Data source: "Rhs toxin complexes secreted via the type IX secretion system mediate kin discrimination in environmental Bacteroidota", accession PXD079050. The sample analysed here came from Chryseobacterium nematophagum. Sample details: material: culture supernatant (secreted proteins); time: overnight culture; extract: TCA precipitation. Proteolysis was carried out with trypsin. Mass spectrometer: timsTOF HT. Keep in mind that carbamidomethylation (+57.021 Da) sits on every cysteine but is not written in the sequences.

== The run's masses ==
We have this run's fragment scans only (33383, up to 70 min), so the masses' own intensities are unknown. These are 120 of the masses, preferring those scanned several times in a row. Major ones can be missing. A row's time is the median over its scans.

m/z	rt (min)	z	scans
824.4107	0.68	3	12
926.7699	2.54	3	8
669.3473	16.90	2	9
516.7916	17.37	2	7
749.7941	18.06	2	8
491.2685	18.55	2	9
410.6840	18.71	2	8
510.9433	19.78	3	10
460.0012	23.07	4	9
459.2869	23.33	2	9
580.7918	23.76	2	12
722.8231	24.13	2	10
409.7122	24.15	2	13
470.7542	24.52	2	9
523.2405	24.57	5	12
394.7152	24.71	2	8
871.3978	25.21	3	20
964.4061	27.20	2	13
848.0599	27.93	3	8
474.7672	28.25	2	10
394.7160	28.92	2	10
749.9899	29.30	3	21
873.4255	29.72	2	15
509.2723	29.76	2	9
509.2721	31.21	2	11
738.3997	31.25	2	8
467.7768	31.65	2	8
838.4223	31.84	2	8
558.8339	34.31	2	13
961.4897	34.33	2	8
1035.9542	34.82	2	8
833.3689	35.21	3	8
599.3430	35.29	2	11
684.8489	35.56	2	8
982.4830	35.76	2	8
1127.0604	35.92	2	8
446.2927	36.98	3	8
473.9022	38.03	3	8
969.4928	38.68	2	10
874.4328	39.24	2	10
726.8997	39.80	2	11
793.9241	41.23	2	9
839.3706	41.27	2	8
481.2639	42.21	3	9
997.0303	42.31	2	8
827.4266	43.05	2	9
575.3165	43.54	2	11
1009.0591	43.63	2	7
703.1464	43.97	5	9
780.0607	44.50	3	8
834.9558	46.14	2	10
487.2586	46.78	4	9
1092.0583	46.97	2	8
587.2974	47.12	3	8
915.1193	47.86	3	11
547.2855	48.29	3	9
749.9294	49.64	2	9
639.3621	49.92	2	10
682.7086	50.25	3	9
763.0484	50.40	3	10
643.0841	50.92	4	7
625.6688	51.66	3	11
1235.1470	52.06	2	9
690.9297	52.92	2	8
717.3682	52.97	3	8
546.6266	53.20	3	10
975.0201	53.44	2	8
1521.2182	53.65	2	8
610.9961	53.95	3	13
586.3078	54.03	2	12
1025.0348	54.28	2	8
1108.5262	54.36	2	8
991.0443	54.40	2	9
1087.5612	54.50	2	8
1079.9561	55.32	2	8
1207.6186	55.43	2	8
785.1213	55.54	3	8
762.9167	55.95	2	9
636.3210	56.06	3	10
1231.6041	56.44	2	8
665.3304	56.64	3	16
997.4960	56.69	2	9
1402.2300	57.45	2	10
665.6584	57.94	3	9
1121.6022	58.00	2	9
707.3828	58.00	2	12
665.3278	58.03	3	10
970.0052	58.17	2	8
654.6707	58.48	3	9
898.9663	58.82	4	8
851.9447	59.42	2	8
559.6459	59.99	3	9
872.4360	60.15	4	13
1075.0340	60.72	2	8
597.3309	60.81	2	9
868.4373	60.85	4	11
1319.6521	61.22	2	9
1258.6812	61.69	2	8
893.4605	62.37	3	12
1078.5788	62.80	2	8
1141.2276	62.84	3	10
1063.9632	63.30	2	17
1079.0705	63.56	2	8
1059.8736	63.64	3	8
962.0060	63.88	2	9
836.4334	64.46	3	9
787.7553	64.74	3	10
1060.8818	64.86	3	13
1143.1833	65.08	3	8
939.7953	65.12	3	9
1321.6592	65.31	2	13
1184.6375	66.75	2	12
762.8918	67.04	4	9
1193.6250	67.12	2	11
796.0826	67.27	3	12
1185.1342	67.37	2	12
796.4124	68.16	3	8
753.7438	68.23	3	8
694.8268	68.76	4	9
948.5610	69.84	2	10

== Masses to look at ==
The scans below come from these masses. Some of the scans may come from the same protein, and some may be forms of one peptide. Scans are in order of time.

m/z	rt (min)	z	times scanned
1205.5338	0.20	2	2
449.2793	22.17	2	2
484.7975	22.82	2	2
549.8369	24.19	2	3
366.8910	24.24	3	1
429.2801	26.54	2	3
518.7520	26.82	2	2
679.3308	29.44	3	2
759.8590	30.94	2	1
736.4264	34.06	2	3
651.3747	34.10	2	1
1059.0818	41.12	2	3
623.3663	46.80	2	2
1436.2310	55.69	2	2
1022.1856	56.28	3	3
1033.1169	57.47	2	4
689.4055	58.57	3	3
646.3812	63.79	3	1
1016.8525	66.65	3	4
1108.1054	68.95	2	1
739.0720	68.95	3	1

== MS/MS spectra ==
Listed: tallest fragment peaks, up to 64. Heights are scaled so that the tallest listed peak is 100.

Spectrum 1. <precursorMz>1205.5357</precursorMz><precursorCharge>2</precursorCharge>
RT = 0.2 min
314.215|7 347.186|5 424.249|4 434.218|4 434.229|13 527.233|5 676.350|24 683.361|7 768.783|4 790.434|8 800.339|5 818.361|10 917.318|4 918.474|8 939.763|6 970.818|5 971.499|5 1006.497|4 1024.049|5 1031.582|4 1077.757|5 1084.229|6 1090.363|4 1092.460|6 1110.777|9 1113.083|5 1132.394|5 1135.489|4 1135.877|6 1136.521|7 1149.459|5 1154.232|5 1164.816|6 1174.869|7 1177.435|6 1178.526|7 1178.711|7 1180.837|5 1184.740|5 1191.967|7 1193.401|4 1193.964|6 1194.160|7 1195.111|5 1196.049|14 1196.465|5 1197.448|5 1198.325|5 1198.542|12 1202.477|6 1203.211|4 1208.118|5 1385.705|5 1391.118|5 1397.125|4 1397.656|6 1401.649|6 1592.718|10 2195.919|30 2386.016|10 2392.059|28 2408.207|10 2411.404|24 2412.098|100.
Fragment assignments: 434.229 -> y(4), 676.350 -> y(6) +EI, 918.474 -> y(8) +EI, 1592.718 -> y(14), 2195.919 -> y(19), 818.361 -> b(7), 1149.459 -> b(10) +SED, 800.339 -> b(7)-H2O
Likeliest peptide: TIVEDEMSEDDDLEIEISEAK
Chance of being right: 90%
Other possibilities: none in contention
Protein: Transcription termination/antitermination protein NusA (nusA, A0A3M7LHM1)

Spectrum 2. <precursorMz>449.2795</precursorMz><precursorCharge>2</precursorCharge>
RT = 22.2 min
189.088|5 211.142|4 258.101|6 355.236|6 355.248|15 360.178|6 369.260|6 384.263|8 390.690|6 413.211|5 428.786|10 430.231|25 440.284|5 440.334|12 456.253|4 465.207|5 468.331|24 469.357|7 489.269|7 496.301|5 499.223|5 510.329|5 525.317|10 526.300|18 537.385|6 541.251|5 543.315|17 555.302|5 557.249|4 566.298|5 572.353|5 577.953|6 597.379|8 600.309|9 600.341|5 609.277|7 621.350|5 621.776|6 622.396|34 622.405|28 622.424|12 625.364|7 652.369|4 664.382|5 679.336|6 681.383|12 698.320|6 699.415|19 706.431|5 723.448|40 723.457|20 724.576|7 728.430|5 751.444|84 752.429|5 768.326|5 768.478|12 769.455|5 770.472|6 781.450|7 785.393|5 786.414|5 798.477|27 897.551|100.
Fragment assignments: 430.231 -> y(4), 543.315 -> y(5) +I, 699.415 -> y(6) +R, 798.477 -> y(7) +V, 355.248 -> b(3) +VVR, 468.331 -> b(4) +I, 622.405 -> b(6) +PG, 751.444 -> b(7) +E, 781.450 -> y(7)-NH3, 440.334 -> a(4), 723.457 -> a(7), 897.551 -> precursor, 369.260 -> int VRI
Likeliest peptide: VVRIPGEK
Chance of being right: 99%
Other possibilities: none in contention
Protein: Transcription termination/antitermination protein NusA (nusA, A0A3M7LHM1)

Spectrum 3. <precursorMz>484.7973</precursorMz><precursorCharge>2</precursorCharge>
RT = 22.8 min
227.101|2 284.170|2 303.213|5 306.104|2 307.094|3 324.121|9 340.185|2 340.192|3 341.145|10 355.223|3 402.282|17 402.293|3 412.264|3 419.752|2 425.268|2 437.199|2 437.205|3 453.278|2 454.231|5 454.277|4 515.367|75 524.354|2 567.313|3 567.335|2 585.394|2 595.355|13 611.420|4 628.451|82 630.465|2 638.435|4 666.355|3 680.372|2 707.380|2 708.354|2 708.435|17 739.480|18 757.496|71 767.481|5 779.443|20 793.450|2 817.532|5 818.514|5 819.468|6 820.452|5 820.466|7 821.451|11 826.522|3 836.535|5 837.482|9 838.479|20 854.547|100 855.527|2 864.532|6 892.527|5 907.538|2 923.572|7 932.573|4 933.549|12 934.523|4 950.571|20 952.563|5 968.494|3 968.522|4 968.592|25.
Fragment assignments: 303.213 -> y(2) +KR, 402.282 -> y(3) +V, 515.367 -> y(4) +L, 628.451 -> y(5) +I, 757.496 -> y(6) +E, 854.547 -> y(7) +P, 341.145 -> b(3) +NPE, 454.231 -> b(4) +I, 567.313 -> b(5) +L, 611.420 -> y(5)-NH3, 739.480 -> y(6)-H2O, 836.535 -> y(7)-H2O, 324.121 -> b(3)-NH3, 437.205 -> b(4)-NH3, 968.592 -> precursor, 227.101 -> int PE, 340.185 -> int PEI
Likeliest peptide: NPEILVKR
Chance of being right: 99%
Other possibilities: none in contention
Protein: Transcription termination/antitermination protein NusA (nusA, A0A3M7LHM1)

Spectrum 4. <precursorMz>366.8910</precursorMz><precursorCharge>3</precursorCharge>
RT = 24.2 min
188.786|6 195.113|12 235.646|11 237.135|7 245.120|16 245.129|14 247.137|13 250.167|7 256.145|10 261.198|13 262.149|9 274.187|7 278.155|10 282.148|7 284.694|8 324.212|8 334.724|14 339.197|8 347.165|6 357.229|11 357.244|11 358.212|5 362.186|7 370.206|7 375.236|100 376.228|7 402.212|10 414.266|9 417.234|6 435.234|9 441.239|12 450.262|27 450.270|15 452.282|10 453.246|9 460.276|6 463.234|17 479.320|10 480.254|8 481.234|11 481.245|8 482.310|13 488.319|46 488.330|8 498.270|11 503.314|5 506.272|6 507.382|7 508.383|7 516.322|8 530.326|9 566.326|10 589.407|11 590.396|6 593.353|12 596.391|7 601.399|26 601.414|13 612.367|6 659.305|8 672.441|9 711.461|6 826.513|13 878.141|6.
Fragment assignments: 262.149 -> y(2) +SR, 375.236 -> y(3) +I, 488.319 -> y(4) +I, 601.399 -> y(5) +I, 826.513 -> y(7) +PQ, 370.206 -> b(4), 498.270 -> b(5) +Q, 245.129 -> y(2)-NH3, 357.229 -> y(3)-H2O, 358.212 -> y(3)-NH3, 711.461 -> y(6)-H2O, 480.254 -> b(5)-H2O, 481.245 -> b(5)-NH3, 452.282 -> int PQII
Likeliest peptide: GSKPQIIISR
Chance of being right: 99%
Other possibilities: none in contention
Protein: Transcription termination/antitermination protein NusA (nusA, A0A3M7LHM1)

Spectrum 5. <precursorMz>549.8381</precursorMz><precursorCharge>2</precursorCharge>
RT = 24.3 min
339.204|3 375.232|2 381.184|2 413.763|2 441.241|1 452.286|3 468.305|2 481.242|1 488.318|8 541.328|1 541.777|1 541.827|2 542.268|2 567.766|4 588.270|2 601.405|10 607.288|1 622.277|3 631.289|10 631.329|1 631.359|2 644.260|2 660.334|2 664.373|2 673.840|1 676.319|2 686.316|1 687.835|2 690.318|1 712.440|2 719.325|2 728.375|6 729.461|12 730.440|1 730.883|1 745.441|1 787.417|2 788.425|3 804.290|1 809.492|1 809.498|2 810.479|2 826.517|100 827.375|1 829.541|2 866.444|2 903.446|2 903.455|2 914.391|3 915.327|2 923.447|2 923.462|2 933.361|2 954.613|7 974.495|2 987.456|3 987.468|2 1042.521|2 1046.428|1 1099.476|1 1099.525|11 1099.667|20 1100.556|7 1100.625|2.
Same neutral mass as scan 4, in a different charge state and at about the same time. Shared peaks include scan 4's y(3), y(4), y(5) and y(7).
Fragment assignments: 375.232 -> y(3) +ISR, 488.318 -> y(4) +I, 601.405 -> y(5) +I, 729.461 -> y(6) +Q, 826.517 -> y(7) +P, 413.763 -> y(7)++, 954.613 -> y(8) +K, 712.440 -> y(6)-NH3, 809.492 -> y(7)-NH3, 481.242 -> b(5)-NH3, 541.328 -> precursor-NH3++, 339.204 -> int PQI, 452.286 -> int PQII, 541.827 -> precursor-NH3++ 13C
Likeliest peptide: GSKPQIIISR
Chance of being right: 99%
Other possibilities: none in contention
Protein: Transcription termination/antitermination protein NusA (nusA, A0A3M7LHM1)

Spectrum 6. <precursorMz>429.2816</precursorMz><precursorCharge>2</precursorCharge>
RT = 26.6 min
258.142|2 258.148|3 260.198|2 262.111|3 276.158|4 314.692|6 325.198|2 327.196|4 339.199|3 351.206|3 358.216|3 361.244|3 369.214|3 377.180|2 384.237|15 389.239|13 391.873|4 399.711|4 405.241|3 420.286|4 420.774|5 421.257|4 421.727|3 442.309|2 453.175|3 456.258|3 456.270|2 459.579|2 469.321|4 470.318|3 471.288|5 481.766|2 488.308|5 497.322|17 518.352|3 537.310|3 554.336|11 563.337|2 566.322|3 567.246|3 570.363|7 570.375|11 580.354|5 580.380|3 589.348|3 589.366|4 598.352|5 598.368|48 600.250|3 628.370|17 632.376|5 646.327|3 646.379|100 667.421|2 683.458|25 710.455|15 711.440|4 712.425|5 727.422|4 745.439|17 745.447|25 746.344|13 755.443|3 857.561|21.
Fragment assignments: 260.198 -> y(2) +LK, 361.244 -> y(3) +T, 384.237 -> b(3) +RNI, 497.322 -> b(4) +L, 598.368 -> b(5) +T, 711.440 -> b(6) +L, 683.458 -> y(6)-H2O, 580.354 -> b(5)-H2O, 570.375 -> a(5), 420.774 -> precursor-NH3++, 857.561 -> precursor
Likeliest peptide: RNILTLK
Chance of being right: 30%
Other possibilities: something unlisted - 70%
Protein: Transcription termination/antitermination protein NusA (nusA, A0A3M7LHM1), if the peptide is right

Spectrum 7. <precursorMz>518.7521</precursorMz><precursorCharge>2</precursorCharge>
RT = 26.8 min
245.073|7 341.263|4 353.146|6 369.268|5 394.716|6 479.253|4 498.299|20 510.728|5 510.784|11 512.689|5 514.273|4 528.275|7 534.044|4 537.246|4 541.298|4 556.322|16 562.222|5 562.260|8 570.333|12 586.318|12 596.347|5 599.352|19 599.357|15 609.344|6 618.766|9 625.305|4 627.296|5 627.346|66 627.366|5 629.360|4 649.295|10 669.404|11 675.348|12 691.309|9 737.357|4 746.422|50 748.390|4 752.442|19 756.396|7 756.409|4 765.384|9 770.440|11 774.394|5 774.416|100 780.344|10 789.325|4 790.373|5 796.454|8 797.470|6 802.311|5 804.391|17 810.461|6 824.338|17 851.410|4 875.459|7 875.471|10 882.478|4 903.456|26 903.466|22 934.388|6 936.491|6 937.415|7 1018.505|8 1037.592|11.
Fragment assignments: 824.338 -> y(6), 937.415 -> y(7) +L, 369.268 -> b(3) +VLR, 498.299 -> b(4) +E, 627.346 -> b(5) +E, 774.416 -> b(6) +F, 903.456 -> b(7) +E, 245.073 -> y(2)-H2O, 609.344 -> b(5)-H2O, 756.409 -> b(6)-H2O, 341.263 -> a(3), 599.352 -> a(5), 746.422 -> a(6), 875.459 -> a(7), 528.275 -> int LREE, 562.260 -> int REEF
Likeliest peptide: VLREEFED
Chance of being right: 99%
Other possibilities: none in contention
Protein: Transcription termination/antitermination protein NusA (nusA, A0A3M7LHM1)

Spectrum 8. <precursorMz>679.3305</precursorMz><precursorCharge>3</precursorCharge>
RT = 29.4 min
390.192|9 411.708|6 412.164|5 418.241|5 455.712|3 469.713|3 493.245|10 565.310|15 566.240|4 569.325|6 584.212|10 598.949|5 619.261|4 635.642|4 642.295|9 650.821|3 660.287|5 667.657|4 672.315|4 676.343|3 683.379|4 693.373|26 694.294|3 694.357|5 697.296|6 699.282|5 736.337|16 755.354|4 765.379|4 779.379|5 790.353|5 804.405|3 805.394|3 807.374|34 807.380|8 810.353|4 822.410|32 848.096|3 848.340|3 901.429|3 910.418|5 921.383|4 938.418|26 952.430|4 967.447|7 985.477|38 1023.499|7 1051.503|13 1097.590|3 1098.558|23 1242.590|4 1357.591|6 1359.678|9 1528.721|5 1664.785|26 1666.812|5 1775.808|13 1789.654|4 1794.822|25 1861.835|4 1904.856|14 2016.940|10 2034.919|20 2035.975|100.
Fragment assignments: 418.241 -> y(3) +KDR, 565.310 -> y(4) +F, 693.373 -> y(5) +Q, 822.410 -> y(6) +E, 411.708 -> y(6)++, 985.477 -> y(7) +Y, 493.245 -> y(7)++, 1098.558 -> y(8) +L, 650.821 -> y(10)++ +AM, 1528.721 -> y(12) +NN, 1794.822 -> y(14) +EH, 598.949 -> y(14)+++, 736.337 -> b(6), 807.374 -> b(7) +A, 938.418 -> b(8) +M, 469.713 -> b(8)++, 1051.503 -> b(9) +L, 676.343 -> y(5)-NH3, 804.405 -> y(6)-H2O, 1904.856 -> y(15)-H2O, 790.353 -> b(7)-NH3, 921.383 -> b(8)-NH3, 779.379 -> a(7), 910.418 -> a(8), 1023.499 -> a(9), 2035.975 -> precursor
Likeliest peptide: LQEHNNAMLYEQFKDR
Chance of being right: 99%
Other possibilities: none in contention
Protein: Transcription termination/antitermination protein NusA (nusA, A0A3M7LHM1)

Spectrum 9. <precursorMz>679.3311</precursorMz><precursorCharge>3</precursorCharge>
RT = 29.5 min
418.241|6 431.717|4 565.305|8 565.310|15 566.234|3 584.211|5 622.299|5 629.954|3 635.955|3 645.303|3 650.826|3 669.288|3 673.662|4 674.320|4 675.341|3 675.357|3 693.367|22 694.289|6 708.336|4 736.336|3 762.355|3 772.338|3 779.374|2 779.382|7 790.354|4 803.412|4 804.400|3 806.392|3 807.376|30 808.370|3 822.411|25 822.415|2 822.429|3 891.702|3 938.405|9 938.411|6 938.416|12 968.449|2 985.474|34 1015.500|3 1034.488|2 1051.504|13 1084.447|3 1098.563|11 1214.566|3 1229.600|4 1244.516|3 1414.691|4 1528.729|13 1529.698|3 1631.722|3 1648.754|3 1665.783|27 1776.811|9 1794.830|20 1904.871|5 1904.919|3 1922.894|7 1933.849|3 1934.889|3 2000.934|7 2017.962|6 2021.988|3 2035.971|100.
The same precursor as scan 8 and at about the same time. Recurring here: scan 8's y(4), y(5), y(6), y(7), y(8), y(10)++, y(12) and y(14).
Fragment assignments: 418.241 -> y(3) +KDR, 565.310 -> y(4) +F, 693.367 -> y(5) +Q, 822.411 -> y(6) +E, 985.474 -> y(7) +Y, 1098.563 -> y(8) +L, 1229.600 -> y(9) +M, 650.826 -> y(10)++ +A, 1414.691 -> y(11) +N, 1528.729 -> y(12) +N, 1665.783 -> y(13) +H, 1794.830 -> y(14) +E, 1922.894 -> y(15) +Q, 622.299 -> b(5), 736.336 -> b(6) +N, 807.376 -> b(7) +A, 938.416 -> b(8) +M, 1051.504 -> b(9) +L, 1214.566 -> b(10) +Y, 675.357 -> y(5)-H2O, 804.400 -> y(6)-H2O, 968.449 -> y(7)-NH3, 1648.754 -> y(13)-NH3, 1776.811 -> y(14)-H2O, 1904.871 -> y(15)-H2O, 790.354 -> b(7)-NH3, 1034.488 -> b(9)-NH3, 779.382 -> a(7), 673.662 -> precursor-NH3+++, 2035.971 -> precursor
Likeliest peptide: LQEHNNAMLYEQFKDR
Chance of being right: 99%
Other possibilities: none in contention
Protein: Transcription termination/antitermination protein NusA (nusA, A0A3M7LHM1)

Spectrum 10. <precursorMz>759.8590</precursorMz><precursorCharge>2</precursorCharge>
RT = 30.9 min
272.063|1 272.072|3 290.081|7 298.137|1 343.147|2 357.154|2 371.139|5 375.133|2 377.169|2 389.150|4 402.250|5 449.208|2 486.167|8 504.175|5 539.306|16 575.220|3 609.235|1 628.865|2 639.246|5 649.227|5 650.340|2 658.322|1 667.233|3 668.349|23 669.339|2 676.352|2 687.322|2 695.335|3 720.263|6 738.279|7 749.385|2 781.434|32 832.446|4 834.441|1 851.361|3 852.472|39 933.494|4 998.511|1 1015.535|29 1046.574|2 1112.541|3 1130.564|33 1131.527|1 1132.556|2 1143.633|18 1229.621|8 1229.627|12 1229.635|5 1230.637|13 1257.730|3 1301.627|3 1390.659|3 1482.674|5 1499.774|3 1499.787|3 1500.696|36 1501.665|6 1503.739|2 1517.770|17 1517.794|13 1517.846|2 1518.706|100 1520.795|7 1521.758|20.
Fragment assignments: 402.250 -> y(3) +NLR, 539.306 -> y(4) +H, 668.349 -> y(5) +E, 781.434 -> y(6) +I, 852.472 -> y(7) +A, 1015.535 -> y(8) +Y, 1130.564 -> y(9) +D, 1229.627 -> y(10) +V, 695.335 -> y(11)++ +C, 290.081 -> b(2) +EC, 389.150 -> b(3) +V, 504.175 -> b(4) +D, 738.279 -> b(6) +YA, 851.361 -> b(7) +I, 650.340 -> y(5)-H2O, 998.511 -> y(8)-NH3, 1112.541 -> y(9)-H2O, 272.072 -> b(2)-H2O, 371.139 -> b(3)-H2O, 486.167 -> b(4)-H2O, 649.227 -> b(5)-H2O, 720.263 -> b(6)-H2O, 1518.706 -> precursor, 375.133 -> int CVD, 449.208 -> int VDYA, 1230.637 -> y(10) 13C
Likeliest peptide: ECVDYAIEHNLR
Chance of being right: 99%
Other possibilities: none in contention
Protein: TolC family protein (D1632_02390, A0A3M7LDM5)
Probably co-isolated: CTLPLTGVNCVKR (2+, m/z 759.40): 832.446 -> y(7), 933.494 -> y(8), 1046.574 -> y(9), 1143.633 -> y(10)

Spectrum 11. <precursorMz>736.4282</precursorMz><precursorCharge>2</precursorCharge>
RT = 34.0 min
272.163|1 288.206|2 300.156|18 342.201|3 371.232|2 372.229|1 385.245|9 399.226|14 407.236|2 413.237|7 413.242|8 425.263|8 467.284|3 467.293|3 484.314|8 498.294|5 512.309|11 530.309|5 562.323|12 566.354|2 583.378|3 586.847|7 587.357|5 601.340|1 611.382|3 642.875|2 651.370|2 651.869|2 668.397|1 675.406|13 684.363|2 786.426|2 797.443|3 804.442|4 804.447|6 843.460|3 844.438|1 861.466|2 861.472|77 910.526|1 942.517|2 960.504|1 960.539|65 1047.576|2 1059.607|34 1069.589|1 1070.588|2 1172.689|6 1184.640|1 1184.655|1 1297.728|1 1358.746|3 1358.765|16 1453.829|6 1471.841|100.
Fragment assignments: 288.206 -> y(2) +IR, 425.263 -> y(3) +H, 562.323 -> y(4) +H, 675.406 -> y(5) +I, 804.447 -> y(6) +E, 861.472 -> y(7) +G, 960.539 -> y(8) +V, 1059.607 -> y(9) +V, 530.309 -> y(9)++, 1172.689 -> y(10) +I, 586.847 -> y(10)++, 651.370 -> y(11)++ +E, 1358.746 -> y(12) +G, 300.156 -> b(3) +IGE, 413.237 -> b(4) +I, 512.309 -> b(5) +V, 611.382 -> b(6) +V, 668.397 -> b(7) +G, 797.443 -> b(8) +E, 910.526 -> b(9) +I, 1047.576 -> b(10) +H, 1184.640 -> b(11) +H, 1297.728 -> b(12) +I, 843.460 -> y(7)-H2O, 844.438 -> y(7)-NH3, 942.517 -> y(8)-H2O, 272.163 -> a(3), 385.245 -> a(4), 484.314 -> a(5), 583.378 -> a(6), 1471.841 -> precursor, 342.201 -> int EIV, 399.226 -> int GEIV, 651.869 -> y(11)++ 13C
Likeliest peptide: IGEIVVGEIHHIR
Chance of being right: 99%
Other possibilities: none in contention
Protein: Transcription termination/antitermination protein NusA (nusA, A0A3M7LHM1)

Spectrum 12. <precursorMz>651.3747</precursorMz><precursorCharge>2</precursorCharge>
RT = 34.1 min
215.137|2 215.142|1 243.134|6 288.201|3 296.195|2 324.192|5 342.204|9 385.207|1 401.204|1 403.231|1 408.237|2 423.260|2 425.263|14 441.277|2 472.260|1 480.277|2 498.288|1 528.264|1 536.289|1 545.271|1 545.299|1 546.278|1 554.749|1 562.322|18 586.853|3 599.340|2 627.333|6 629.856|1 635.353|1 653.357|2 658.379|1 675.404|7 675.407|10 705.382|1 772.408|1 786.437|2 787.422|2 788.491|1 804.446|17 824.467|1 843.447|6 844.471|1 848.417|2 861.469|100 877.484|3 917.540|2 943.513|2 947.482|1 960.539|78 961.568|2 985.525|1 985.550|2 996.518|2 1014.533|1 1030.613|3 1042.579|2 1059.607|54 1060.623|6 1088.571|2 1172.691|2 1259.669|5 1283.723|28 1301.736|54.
Relative to scan 11, this peptide measures about 170.11 Da lighter. Shared peaks include scan 11's y(4), y(5), y(6), y(7), y(8), y(9), y(10) and y(10)++. Moved by the same mass: that scan's b(4) to 243.134 (b(2) here), b(5) to 342.204 (b(3) here), b(6) to 441.277 (b(4) here), b(7) to 498.288 (b(5) here), b(8) to 627.333 (b(6) here).
Fragment assignments: 288.201 -> y(2) +IR, 425.263 -> y(3) +H, 562.322 -> y(4) +H, 675.404 -> y(5) +I, 804.446 -> y(6) +E, 861.469 -> y(7) +G, 960.539 -> y(8) +V, 1059.607 -> y(9) +V, 1172.691 -> y(10) +I, 586.853 -> y(10)++, 243.134 -> b(2) +EI, 342.204 -> b(3) +V, 441.277 -> b(4) +V, 498.288 -> b(5) +G, 627.333 -> b(6) +E, 877.484 -> b(8) +IH, 1014.533 -> b(9) +H, 408.237 -> y(3)-NH3, 545.299 -> y(4)-NH3, 658.379 -> y(5)-NH3, 786.437 -> y(6)-H2O, 787.422 -> y(6)-NH3, 843.447 -> y(7)-H2O, 943.513 -> y(8)-NH3, 472.260 -> y(8)-NH3++, 1042.579 -> y(9)-NH3, 324.192 -> b(3)-H2O, 423.260 -> b(4)-H2O, 480.277 -> b(5)-H2O, 996.518 -> b(9)-H2O, 215.137 -> a(2), 599.340 -> a(6), 1301.736 -> precursor, 385.207 -> int VVGE
Likeliest peptide: EIVVGEIHHIR
Chance of being right: 99%
Other possibilities: none in contention
Protein: Transcription termination/antitermination protein NusA (nusA, A0A3M7LHM1)

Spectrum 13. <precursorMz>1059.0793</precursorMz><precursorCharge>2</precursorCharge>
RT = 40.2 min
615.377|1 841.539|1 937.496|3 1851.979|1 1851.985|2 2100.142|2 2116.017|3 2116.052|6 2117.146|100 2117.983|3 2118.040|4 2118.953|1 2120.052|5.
Fragment assignments: 1851.985 -> y(16), 615.377 -> b(5), 841.539 -> b(7) +LL, 937.496 -> b(16)++, 2117.146 -> precursor
Likeliest peptide: HKHVILLDDEGNEFILPK
Chance of being right: 60%
Other possibilities: something unlisted - 40%
Protein: Transcription termination/antitermination protein NusA (nusA, A0A3M7LHM1), if the peptide is right

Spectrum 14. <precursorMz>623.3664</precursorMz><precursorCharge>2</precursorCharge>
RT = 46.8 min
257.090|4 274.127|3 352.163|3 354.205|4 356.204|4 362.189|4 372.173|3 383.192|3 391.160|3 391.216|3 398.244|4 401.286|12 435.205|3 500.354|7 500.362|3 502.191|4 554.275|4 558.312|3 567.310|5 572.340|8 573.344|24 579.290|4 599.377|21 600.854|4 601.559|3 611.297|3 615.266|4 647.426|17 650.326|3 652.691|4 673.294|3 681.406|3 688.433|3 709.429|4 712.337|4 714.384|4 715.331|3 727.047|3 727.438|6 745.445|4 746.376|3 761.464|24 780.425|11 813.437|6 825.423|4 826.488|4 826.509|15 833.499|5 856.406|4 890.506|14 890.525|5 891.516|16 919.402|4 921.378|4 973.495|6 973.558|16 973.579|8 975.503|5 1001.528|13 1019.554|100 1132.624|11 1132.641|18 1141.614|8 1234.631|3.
Fragment assignments: 401.286 -> y(3) +ILR, 500.354 -> y(4) +V, 647.426 -> y(5) +F, 761.464 -> y(6) +N, 890.506 -> y(7) +E, 1019.554 -> y(8) +E, 1132.641 -> y(9) +I, 746.376 -> b(6), 1001.528 -> y(8)-H2O, 558.312 -> y(9)-NH3++, 391.160 -> int ENF
Likeliest peptide: IIEENFVILR
Chance of being right: 99%
Other possibilities: none in contention
Protein: Histidine ammonia-lyase (hutH, A0A3M7LDX7)

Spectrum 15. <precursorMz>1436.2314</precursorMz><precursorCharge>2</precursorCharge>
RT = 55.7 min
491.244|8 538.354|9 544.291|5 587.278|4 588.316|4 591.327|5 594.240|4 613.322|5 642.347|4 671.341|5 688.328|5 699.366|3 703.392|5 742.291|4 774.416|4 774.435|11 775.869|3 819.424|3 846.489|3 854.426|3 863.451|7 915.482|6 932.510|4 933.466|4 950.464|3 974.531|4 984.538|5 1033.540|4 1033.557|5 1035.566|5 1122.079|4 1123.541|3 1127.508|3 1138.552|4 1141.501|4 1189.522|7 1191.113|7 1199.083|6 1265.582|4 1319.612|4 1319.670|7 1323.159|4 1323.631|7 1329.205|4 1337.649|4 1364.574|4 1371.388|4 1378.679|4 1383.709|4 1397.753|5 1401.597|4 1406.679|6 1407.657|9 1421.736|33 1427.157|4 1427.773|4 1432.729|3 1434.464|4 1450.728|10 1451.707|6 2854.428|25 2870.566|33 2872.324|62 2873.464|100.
Fragment assignments: 491.244 -> y(4), 703.392 -> y(6) +LV, 774.435 -> y(7) +A, 932.510 -> y(9) +SA, 1033.557 -> y(10) +T, 1421.736 -> y(13) +PQY, 1323.159 -> y(25)++, 915.482 -> b(9), 1337.649 -> b(13), 1450.728 -> b(14) +I, 1199.083 -> y(23)-H2O++, 613.322 -> b(6)-H2O, 1432.729 -> b(14)-H2O
Likeliest peptide: LLTESSGLNSGFMIPQYTSAALVTENK
Chance of being right: 90%
Other possibilities: none in contention
Protein: Histidine ammonia-lyase (hutH, A0A3M7LDX7)

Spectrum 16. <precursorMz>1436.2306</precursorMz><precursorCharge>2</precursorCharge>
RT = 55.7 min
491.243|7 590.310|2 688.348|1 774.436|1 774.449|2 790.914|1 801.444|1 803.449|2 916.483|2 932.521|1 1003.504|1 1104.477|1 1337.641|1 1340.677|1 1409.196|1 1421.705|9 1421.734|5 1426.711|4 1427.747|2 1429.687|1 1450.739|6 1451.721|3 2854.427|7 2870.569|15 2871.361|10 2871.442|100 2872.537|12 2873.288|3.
The same precursor as scan 15 and at about the same time. Recurring here: that scan's b(13), b(14), y(4), y(7), y(9) and y(13).
Fragment assignments: 491.243 -> y(4), 590.310 -> y(5) +V, 774.436 -> y(7) +AL, 932.521 -> y(9) +SA, 1421.734 -> y(13), 688.348 -> b(7), 801.444 -> b(8) +L, 1337.641 -> b(13), 1450.739 -> b(14) +I, 2871.442 -> precursor
Likeliest peptide: LLTESSGLNSGFMIPQYTSAALVTENK
Chance of being right: 90%
Other possibilities: none in contention
Protein: Histidine ammonia-lyase (hutH, A0A3M7LDX7)

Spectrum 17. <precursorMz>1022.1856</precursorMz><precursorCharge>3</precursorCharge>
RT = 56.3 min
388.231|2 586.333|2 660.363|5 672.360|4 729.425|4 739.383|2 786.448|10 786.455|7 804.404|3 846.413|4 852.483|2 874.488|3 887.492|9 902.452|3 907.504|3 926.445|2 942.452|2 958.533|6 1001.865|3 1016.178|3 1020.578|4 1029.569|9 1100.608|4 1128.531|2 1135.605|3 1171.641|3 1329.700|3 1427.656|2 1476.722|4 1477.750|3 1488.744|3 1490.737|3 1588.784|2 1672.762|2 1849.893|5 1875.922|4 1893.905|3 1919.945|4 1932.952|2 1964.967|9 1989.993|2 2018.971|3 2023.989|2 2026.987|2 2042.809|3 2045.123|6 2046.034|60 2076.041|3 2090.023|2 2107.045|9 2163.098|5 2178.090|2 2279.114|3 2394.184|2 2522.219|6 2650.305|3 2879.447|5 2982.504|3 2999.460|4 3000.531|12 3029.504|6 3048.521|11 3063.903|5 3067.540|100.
Fragment assignments: 660.363 -> y(5), 874.488 -> y(7) +TI, 1588.784 -> y(13), 1849.893 -> y(15) +NM[+15.9949], 2076.041 -> y(17) +LL, 2163.098 -> y(18) +S, 2522.219 -> y(21) +ETE, 2650.305 -> y(22) +K, 672.360 -> b(6), 902.452 -> b(8) +TE, 1329.700 -> b(12), 1476.722 -> b(13) +M[+15.9949], 1932.952 -> b(17), 1016.178 -> precursor-H2O+++
Likeliest peptide: SVLDKETESLLNM[+15.9949]VDLEEETIEEVKR
Chance of being right: 90%
Other possibilities: none in contention
Protein: Transcription termination/antitermination protein NusA (nusA, A0A3M7LHM1)

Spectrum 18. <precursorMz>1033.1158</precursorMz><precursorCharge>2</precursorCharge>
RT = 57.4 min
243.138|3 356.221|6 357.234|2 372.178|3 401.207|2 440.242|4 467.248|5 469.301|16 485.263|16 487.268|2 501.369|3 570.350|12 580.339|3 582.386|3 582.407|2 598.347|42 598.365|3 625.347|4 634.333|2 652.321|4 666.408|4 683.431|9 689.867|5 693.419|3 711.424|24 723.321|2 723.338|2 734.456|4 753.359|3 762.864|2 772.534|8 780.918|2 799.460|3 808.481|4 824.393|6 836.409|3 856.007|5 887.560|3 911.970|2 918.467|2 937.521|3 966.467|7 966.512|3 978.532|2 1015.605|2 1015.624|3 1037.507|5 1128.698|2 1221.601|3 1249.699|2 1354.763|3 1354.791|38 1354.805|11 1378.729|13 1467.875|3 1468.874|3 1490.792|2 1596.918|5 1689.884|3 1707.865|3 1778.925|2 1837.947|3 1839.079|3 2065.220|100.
Fragment assignments: 501.369 -> y(4), 772.534 -> y(7) +GTI, 887.560 -> y(8) +D, 1015.624 -> y(9) +Q, 1128.698 -> y(10) +I, 1354.791 -> y(12) +PE, 1467.875 -> y(13) +I, 734.456 -> y(13)++, 1596.918 -> y(14) +E, 1839.079 -> y(16) +EL, 356.221 -> b(3) +LLE, 469.301 -> b(4) +L, 598.347 -> b(5) +E, 711.424 -> b(6) +I, 808.481 -> b(7) +P, 937.521 -> b(8) +E, 580.339 -> b(5)-H2O, 693.419 -> b(6)-H2O, 570.350 -> a(5), 683.431 -> a(6), 2065.220 -> precursor, 372.178 -> int ELE, 485.263 -> int LELE, 1468.874 -> y(13) 13C
Likeliest peptide: LLELEIPEIQDGTIILKK
Chance of being right: 99%
Other possibilities: none in contention
Protein: Transcription termination/antitermination protein NusA (nusA, A0A3M7LHM1)

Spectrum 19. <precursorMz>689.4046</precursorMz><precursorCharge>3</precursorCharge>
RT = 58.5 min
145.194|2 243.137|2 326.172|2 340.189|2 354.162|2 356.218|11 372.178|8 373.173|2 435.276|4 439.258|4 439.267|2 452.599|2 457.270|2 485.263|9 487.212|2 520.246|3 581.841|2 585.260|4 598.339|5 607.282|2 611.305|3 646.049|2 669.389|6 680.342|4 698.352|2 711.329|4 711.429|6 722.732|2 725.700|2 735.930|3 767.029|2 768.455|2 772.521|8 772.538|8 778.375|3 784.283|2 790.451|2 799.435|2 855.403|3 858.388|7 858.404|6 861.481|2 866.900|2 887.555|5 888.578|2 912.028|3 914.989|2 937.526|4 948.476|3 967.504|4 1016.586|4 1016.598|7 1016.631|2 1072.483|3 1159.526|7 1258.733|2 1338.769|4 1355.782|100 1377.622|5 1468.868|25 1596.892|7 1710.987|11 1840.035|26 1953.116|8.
Relative to scan 18, this peptide measures about 0.97 Da heavier. Recurring here: that scan's b(3), b(5), b(6), b(8), y(7) and y(8). Shifted by that mass: that scan's y(9) to 1016.598, y(12) to 1355.782, y(13) to 1468.868, y(16) to 1840.035.
Fragment assignments: 772.521 -> y(7), 887.555 -> y(8) +D, 1016.598 -> y(9) +Q[+0.9840], 1258.733 -> y(11) +EI, 1355.782 -> y(12) +P, 1468.868 -> y(13) +I, 1710.987 -> y(15) +LE, 1840.035 -> y(16) +E, 1953.116 -> y(17) +L, 356.218 -> b(3) +LLE, 598.339 -> b(5) +LE, 711.429 -> b(6) +I, 937.526 -> b(8) +PE, 435.276 -> y(8)-H2O++, 669.389 -> y(12)-H2O++, 790.451 -> y(14)-H2O++, 340.189 -> int EIP, 372.178 -> int ELE, 485.263 -> int LELE
Likeliest peptide: LLELEIPEIQ[+0.9840]DGTIILKK
Chance of being right: 98%
Other possibilities: none in contention
Protein: Transcription termination/antitermination protein NusA (nusA, A0A3M7LHM1)

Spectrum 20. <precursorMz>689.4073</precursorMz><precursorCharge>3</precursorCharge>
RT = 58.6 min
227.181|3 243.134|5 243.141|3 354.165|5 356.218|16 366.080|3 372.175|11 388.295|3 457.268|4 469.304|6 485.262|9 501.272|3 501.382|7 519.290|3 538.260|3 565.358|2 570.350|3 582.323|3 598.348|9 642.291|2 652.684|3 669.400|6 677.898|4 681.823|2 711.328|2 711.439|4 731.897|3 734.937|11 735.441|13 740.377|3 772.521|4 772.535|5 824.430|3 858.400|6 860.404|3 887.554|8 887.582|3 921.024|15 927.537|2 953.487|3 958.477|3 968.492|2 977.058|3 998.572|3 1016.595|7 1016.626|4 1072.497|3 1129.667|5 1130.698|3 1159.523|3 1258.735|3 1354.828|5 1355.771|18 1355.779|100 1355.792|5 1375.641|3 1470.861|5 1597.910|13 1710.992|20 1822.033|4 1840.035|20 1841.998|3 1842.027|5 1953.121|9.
Same precursor as scan 19 and at about the same time. Recurring here: scan 19's y(7), y(8), y(9), y(11), y(12), y(15), y(16) and y(17).
Fragment assignments: 388.295 -> y(3) +LKK, 501.382 -> y(4) +I, 772.535 -> y(7) +GTI, 887.554 -> y(8) +D, 1016.595 -> y(9) +Q[+0.9840], 1129.667 -> y(10) +I, 1258.735 -> y(11) +E, 1355.779 -> y(12) +P, 734.937 -> y(13)++ +I, 1597.910 -> y(14) +E, 1710.992 -> y(15) +L, 1840.035 -> y(16) +E, 1953.121 -> y(17) +L, 977.058 -> y(17)++, 356.218 -> b(3) +LLE, 469.304 -> b(4) +L, 598.348 -> b(5) +E, 711.439 -> b(6) +I, 998.572 -> y(9)-H2O, 669.400 -> y(12)-H2O++, 1822.033 -> y(16)-H2O, 570.350 -> a(5), 243.134 -> int LE, 354.165 -> int ELE-H2O, 372.175 -> int ELE, 485.262 -> int LELE, 735.441 -> y(13)++ 13C
Likeliest peptide: LLELEIPEIQ[+0.9840]DGTIILKK
Chance of being right: 99%
Other possibilities: none in contention
Protein: Transcription termination/antitermination protein NusA (nusA, A0A3M7LHM1)

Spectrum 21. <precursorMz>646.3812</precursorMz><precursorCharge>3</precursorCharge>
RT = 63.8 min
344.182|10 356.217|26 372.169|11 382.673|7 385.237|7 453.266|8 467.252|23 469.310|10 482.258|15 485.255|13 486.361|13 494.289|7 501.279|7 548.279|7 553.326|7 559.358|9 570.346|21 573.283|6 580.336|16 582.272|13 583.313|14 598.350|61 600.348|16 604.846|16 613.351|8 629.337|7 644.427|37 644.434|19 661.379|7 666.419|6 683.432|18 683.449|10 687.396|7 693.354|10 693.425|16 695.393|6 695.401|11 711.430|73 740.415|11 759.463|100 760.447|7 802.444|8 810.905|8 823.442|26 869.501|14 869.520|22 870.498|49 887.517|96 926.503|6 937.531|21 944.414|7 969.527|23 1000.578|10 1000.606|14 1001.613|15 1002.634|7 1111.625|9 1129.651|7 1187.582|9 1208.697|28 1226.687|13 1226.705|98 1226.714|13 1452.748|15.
Against scan 18, the neutral mass is about 128.10 Da lighter. Shared peaks include that scan's b(3), b(4), b(5), b(6) and b(8). Moved by the same mass: that scan's y(7) to 644.434 (y(6) here), y(8) to 759.463 (y(7) here), y(9) to 887.517 (y(8) here), y(10) to 1000.606 (y(9) here), y(12) to 1226.705 (y(11) here).
Fragment assignments: 486.361 -> y(4), 644.434 -> y(6) +GT, 759.463 -> y(7) +D, 887.517 -> y(8) +Q, 1000.606 -> y(9) +I, 1129.651 -> y(10) +E, 1226.705 -> y(11) +P, 356.217 -> b(3) +LLE, 469.310 -> b(4) +L, 598.350 -> b(5) +E, 711.430 -> b(6) +I, 937.531 -> b(8) +PE, 869.501 -> y(8)-H2O, 870.498 -> y(8)-NH3, 1111.625 -> y(10)-H2O, 1208.697 -> y(11)-H2O, 604.846 -> y(11)-H2O++, 661.379 -> y(12)-H2O++, 580.336 -> b(5)-H2O, 693.425 -> b(6)-H2O, 683.432 -> a(6), 1001.613 -> y(9) 13C
Likeliest peptide: LLELEIPEIQDGTIILK
Chance of being right: 99%
Other possibilities: none in contention
Protein: Transcription termination/antitermination protein NusA (nusA, A0A3M7LHM1)

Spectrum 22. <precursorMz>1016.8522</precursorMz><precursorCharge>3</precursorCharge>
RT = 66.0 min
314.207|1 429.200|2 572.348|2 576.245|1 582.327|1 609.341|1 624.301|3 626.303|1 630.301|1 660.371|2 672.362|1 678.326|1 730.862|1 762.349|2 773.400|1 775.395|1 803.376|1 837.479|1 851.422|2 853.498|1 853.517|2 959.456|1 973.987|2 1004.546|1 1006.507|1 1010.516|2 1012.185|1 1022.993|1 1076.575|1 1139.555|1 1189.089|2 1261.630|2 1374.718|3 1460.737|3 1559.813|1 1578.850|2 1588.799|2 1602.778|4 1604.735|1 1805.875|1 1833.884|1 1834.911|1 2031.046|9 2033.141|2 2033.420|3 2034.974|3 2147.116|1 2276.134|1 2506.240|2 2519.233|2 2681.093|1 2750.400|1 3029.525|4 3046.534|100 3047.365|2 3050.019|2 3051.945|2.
Against scan 17, this peptide measures about 16.00 Da lighter. The peaks in common include that scan's b(6), y(5) and y(13). Moved by the same mass: that scan's b(13) to 1460.737, y(15) to 1833.884, y(18) to 2147.116, y(21) to 2506.240.
Fragment assignments: 660.371 -> y(5), 1261.630 -> y(10), 1374.718 -> y(11) +L, 1588.799 -> y(13) +VD, 1833.884 -> y(15) +NM, 973.987 -> y(16)++ +L, 2147.116 -> y(18) +SL, 2276.134 -> y(19) +E, 1189.089 -> y(20)++ +T, 2506.240 -> y(21) +E, 672.362 -> b(6), 773.400 -> b(7) +T, 1460.737 -> b(13), 730.862 -> b(13)++, 1559.813 -> b(14) +V, 851.422 -> y(14)-H2O++
Likeliest peptide: SVLDKETESLLNMVDLEEETIEEVKR
Chance of being right: 90%
Other possibilities: none in contention
Protein: Transcription termination/antitermination protein NusA (nusA, A0A3M7LHM1)

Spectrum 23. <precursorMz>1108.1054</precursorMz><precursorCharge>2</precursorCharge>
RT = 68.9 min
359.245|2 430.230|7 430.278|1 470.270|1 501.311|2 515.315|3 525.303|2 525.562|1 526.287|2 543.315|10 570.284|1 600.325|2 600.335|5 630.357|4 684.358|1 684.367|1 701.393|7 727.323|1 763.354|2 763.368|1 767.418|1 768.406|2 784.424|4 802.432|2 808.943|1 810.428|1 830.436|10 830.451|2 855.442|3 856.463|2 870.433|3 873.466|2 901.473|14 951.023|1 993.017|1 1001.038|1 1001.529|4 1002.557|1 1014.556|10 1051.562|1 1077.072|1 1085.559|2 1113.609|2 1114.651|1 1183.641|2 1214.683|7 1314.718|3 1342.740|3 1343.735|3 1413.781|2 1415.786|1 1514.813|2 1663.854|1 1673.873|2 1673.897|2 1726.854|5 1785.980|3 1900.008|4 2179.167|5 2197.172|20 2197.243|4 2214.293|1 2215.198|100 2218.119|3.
Fragment assignments: 359.245 -> y(3) +LAR, 430.278 -> y(4) +A, 501.311 -> y(5) +A, 630.357 -> y(6) +E, 830.436 -> y(8) +EA, 901.473 -> y(9) +A, 1014.556 -> y(10) +L, 1113.609 -> y(11) +V, 1214.683 -> y(12) +T, 1342.740 -> y(13) +Q, 1413.781 -> y(14) +A, 1785.980 -> y(18), 1900.008 -> y(19) +N, 1001.038 -> y(20)++ +T, 1051.562 -> y(21)++ +T, 430.230 -> b(4), 543.315 -> b(5) +I, 600.335 -> b(6) +G, 701.393 -> b(7) +T, 802.432 -> b(8) +T, 873.466 -> b(9) +A, 1001.529 -> b(10) +Q, 1314.718 -> b(13) +TVL, 1514.813 -> b(15) +AE, 684.367 -> y(7)-NH3, 525.303 -> b(5)-H2O, 526.287 -> b(5)-NH3, 684.358 -> b(7)-NH3, 784.424 -> b(8)-H2O, 1085.559 -> b(11)-NH3, 1183.641 -> b(12)-H2O, 2215.198 -> precursor, 1343.735 -> y(13) 13C
Likeliest peptide: ITTNIGTTAQTVLAEAEAALAR
Chance of being right: 99%
Other possibilities: none in contention
Protein: TolC family protein (D1632_02390, A0A3M7LDM5)

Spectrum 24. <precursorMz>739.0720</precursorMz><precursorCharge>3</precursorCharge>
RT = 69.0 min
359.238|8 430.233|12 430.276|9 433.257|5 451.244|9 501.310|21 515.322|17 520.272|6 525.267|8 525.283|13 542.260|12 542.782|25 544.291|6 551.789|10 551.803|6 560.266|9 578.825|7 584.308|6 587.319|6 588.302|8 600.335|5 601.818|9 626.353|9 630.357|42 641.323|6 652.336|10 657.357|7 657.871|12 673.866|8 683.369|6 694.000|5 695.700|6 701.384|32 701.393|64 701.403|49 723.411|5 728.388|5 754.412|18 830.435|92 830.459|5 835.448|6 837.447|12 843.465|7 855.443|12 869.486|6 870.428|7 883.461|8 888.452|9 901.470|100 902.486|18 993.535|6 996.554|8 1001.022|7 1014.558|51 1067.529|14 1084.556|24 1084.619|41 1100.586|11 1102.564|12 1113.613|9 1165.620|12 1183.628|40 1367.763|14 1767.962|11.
The same neutral mass as scan 23, in a different charge state and at about the same time. Recurring here: scan 23's y(4), y(5), y(6), y(8), y(9), y(10), y(11) and y(20)++.
Fragment assignments: 359.238 -> y(3) +LAR, 430.276 -> y(4) +A, 501.310 -> y(5) +A, 630.357 -> y(6) +E, 701.393 -> y(7) +A, 830.435 -> y(8) +E, 901.470 -> y(9) +A, 451.244 -> y(9)++, 1014.558 -> y(10) +L, 1113.613 -> y(11) +V, 1001.022 -> y(20)++, 430.233 -> b(4), 600.335 -> b(6) +IG, 701.384 -> b(7) +T, 1102.564 -> b(11), 883.461 -> y(9)-H2O, 996.554 -> y(10)-H2O, 1767.962 -> y(18)-H2O, 683.369 -> b(7)-H2O, 855.443 -> b(9)-H2O, 1084.556 -> b(11)-H2O, 1183.628 -> b(12)-H2O, 1367.763 -> b(14)-H2O
Likeliest peptide: ITTNIGTTAQTVLAEAEAALAR
Chance of being right: 99%
Other possibilities: none in contention
Protein: TolC family protein (D1632_02390, A0A3M7LDM5)

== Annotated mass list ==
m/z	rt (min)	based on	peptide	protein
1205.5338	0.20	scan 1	TIVEDEMSEDDDLEIEISEAK	nusA
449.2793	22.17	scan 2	VVRIPGEK	nusA
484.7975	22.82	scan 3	NPEILVKR	nusA
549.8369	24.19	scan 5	GSKPQIIISR	nusA
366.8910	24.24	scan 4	GSKPQIIISR	nusA
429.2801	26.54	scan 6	RNILTLK (only a guess)	nusA, if the peptide is right
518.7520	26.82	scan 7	VLREEFED	nusA
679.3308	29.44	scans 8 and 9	LQEHNNAMLYEQFKDR	nusA
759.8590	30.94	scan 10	ECVDYAIEHNLR	TolC family protein (A0A3M7LDM5)
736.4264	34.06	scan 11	IGEIVVGEIHHIR	nusA
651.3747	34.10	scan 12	EIVVGEIHHIR	nusA
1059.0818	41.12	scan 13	HKHVILLDDEGNEFILPK (uncertain)	nusA, if the peptide is right
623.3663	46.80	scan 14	IIEENFVILR	hutH
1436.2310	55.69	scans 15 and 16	LLTESSGLNSGFMIPQYTSAALVTENK	hutH
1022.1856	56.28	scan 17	SVLDKETESLLNM[+15.9949]VDLEEETIEEVKR	nusA
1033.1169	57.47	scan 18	LLELEIPEIQDGTIILKK	nusA
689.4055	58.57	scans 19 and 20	LLELEIPEIQ[+0.9840]DGTIILKK	nusA
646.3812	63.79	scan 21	LLELEIPEIQDGTIILK	nusA
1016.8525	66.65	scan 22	SVLDKETESLLNMVDLEEETIEEVKR	nusA
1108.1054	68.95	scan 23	ITTNIGTTAQTVLAEAEAALAR	TolC family protein (A0A3M7LDM5)
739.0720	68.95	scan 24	ITTNIGTTAQTVLAEAEAALAR	TolC family protein (A0A3M7LDM5)

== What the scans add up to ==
- Scans 1, 2, 3, 4, 5, 7, 8, 9, 11, 12, 17, 18, 19, 20, 21 and 22: 11 peptides of Transcription termination/antitermination protein NusA (nusA, A0A3M7LHM1). These scans cover residues 64-84, 121-149, 193-202, 211-236, 282-289 and 378-411 of its 411 residues. Scans 6 and 13 may belong here too.
- Scans 10, 23 and 24: 2 peptides of TolC family protein (D1632_02390, A0A3M7LDM5). These scans cover residues 26-37 and 168-189 of its 448 residues.
- Scans 14, 15 and 16: 2 peptides of Histidine ammonia-lyase (hutH, A0A3M7LDX7). These scans cover residues 365-391 and 455-464 of its 495 residues.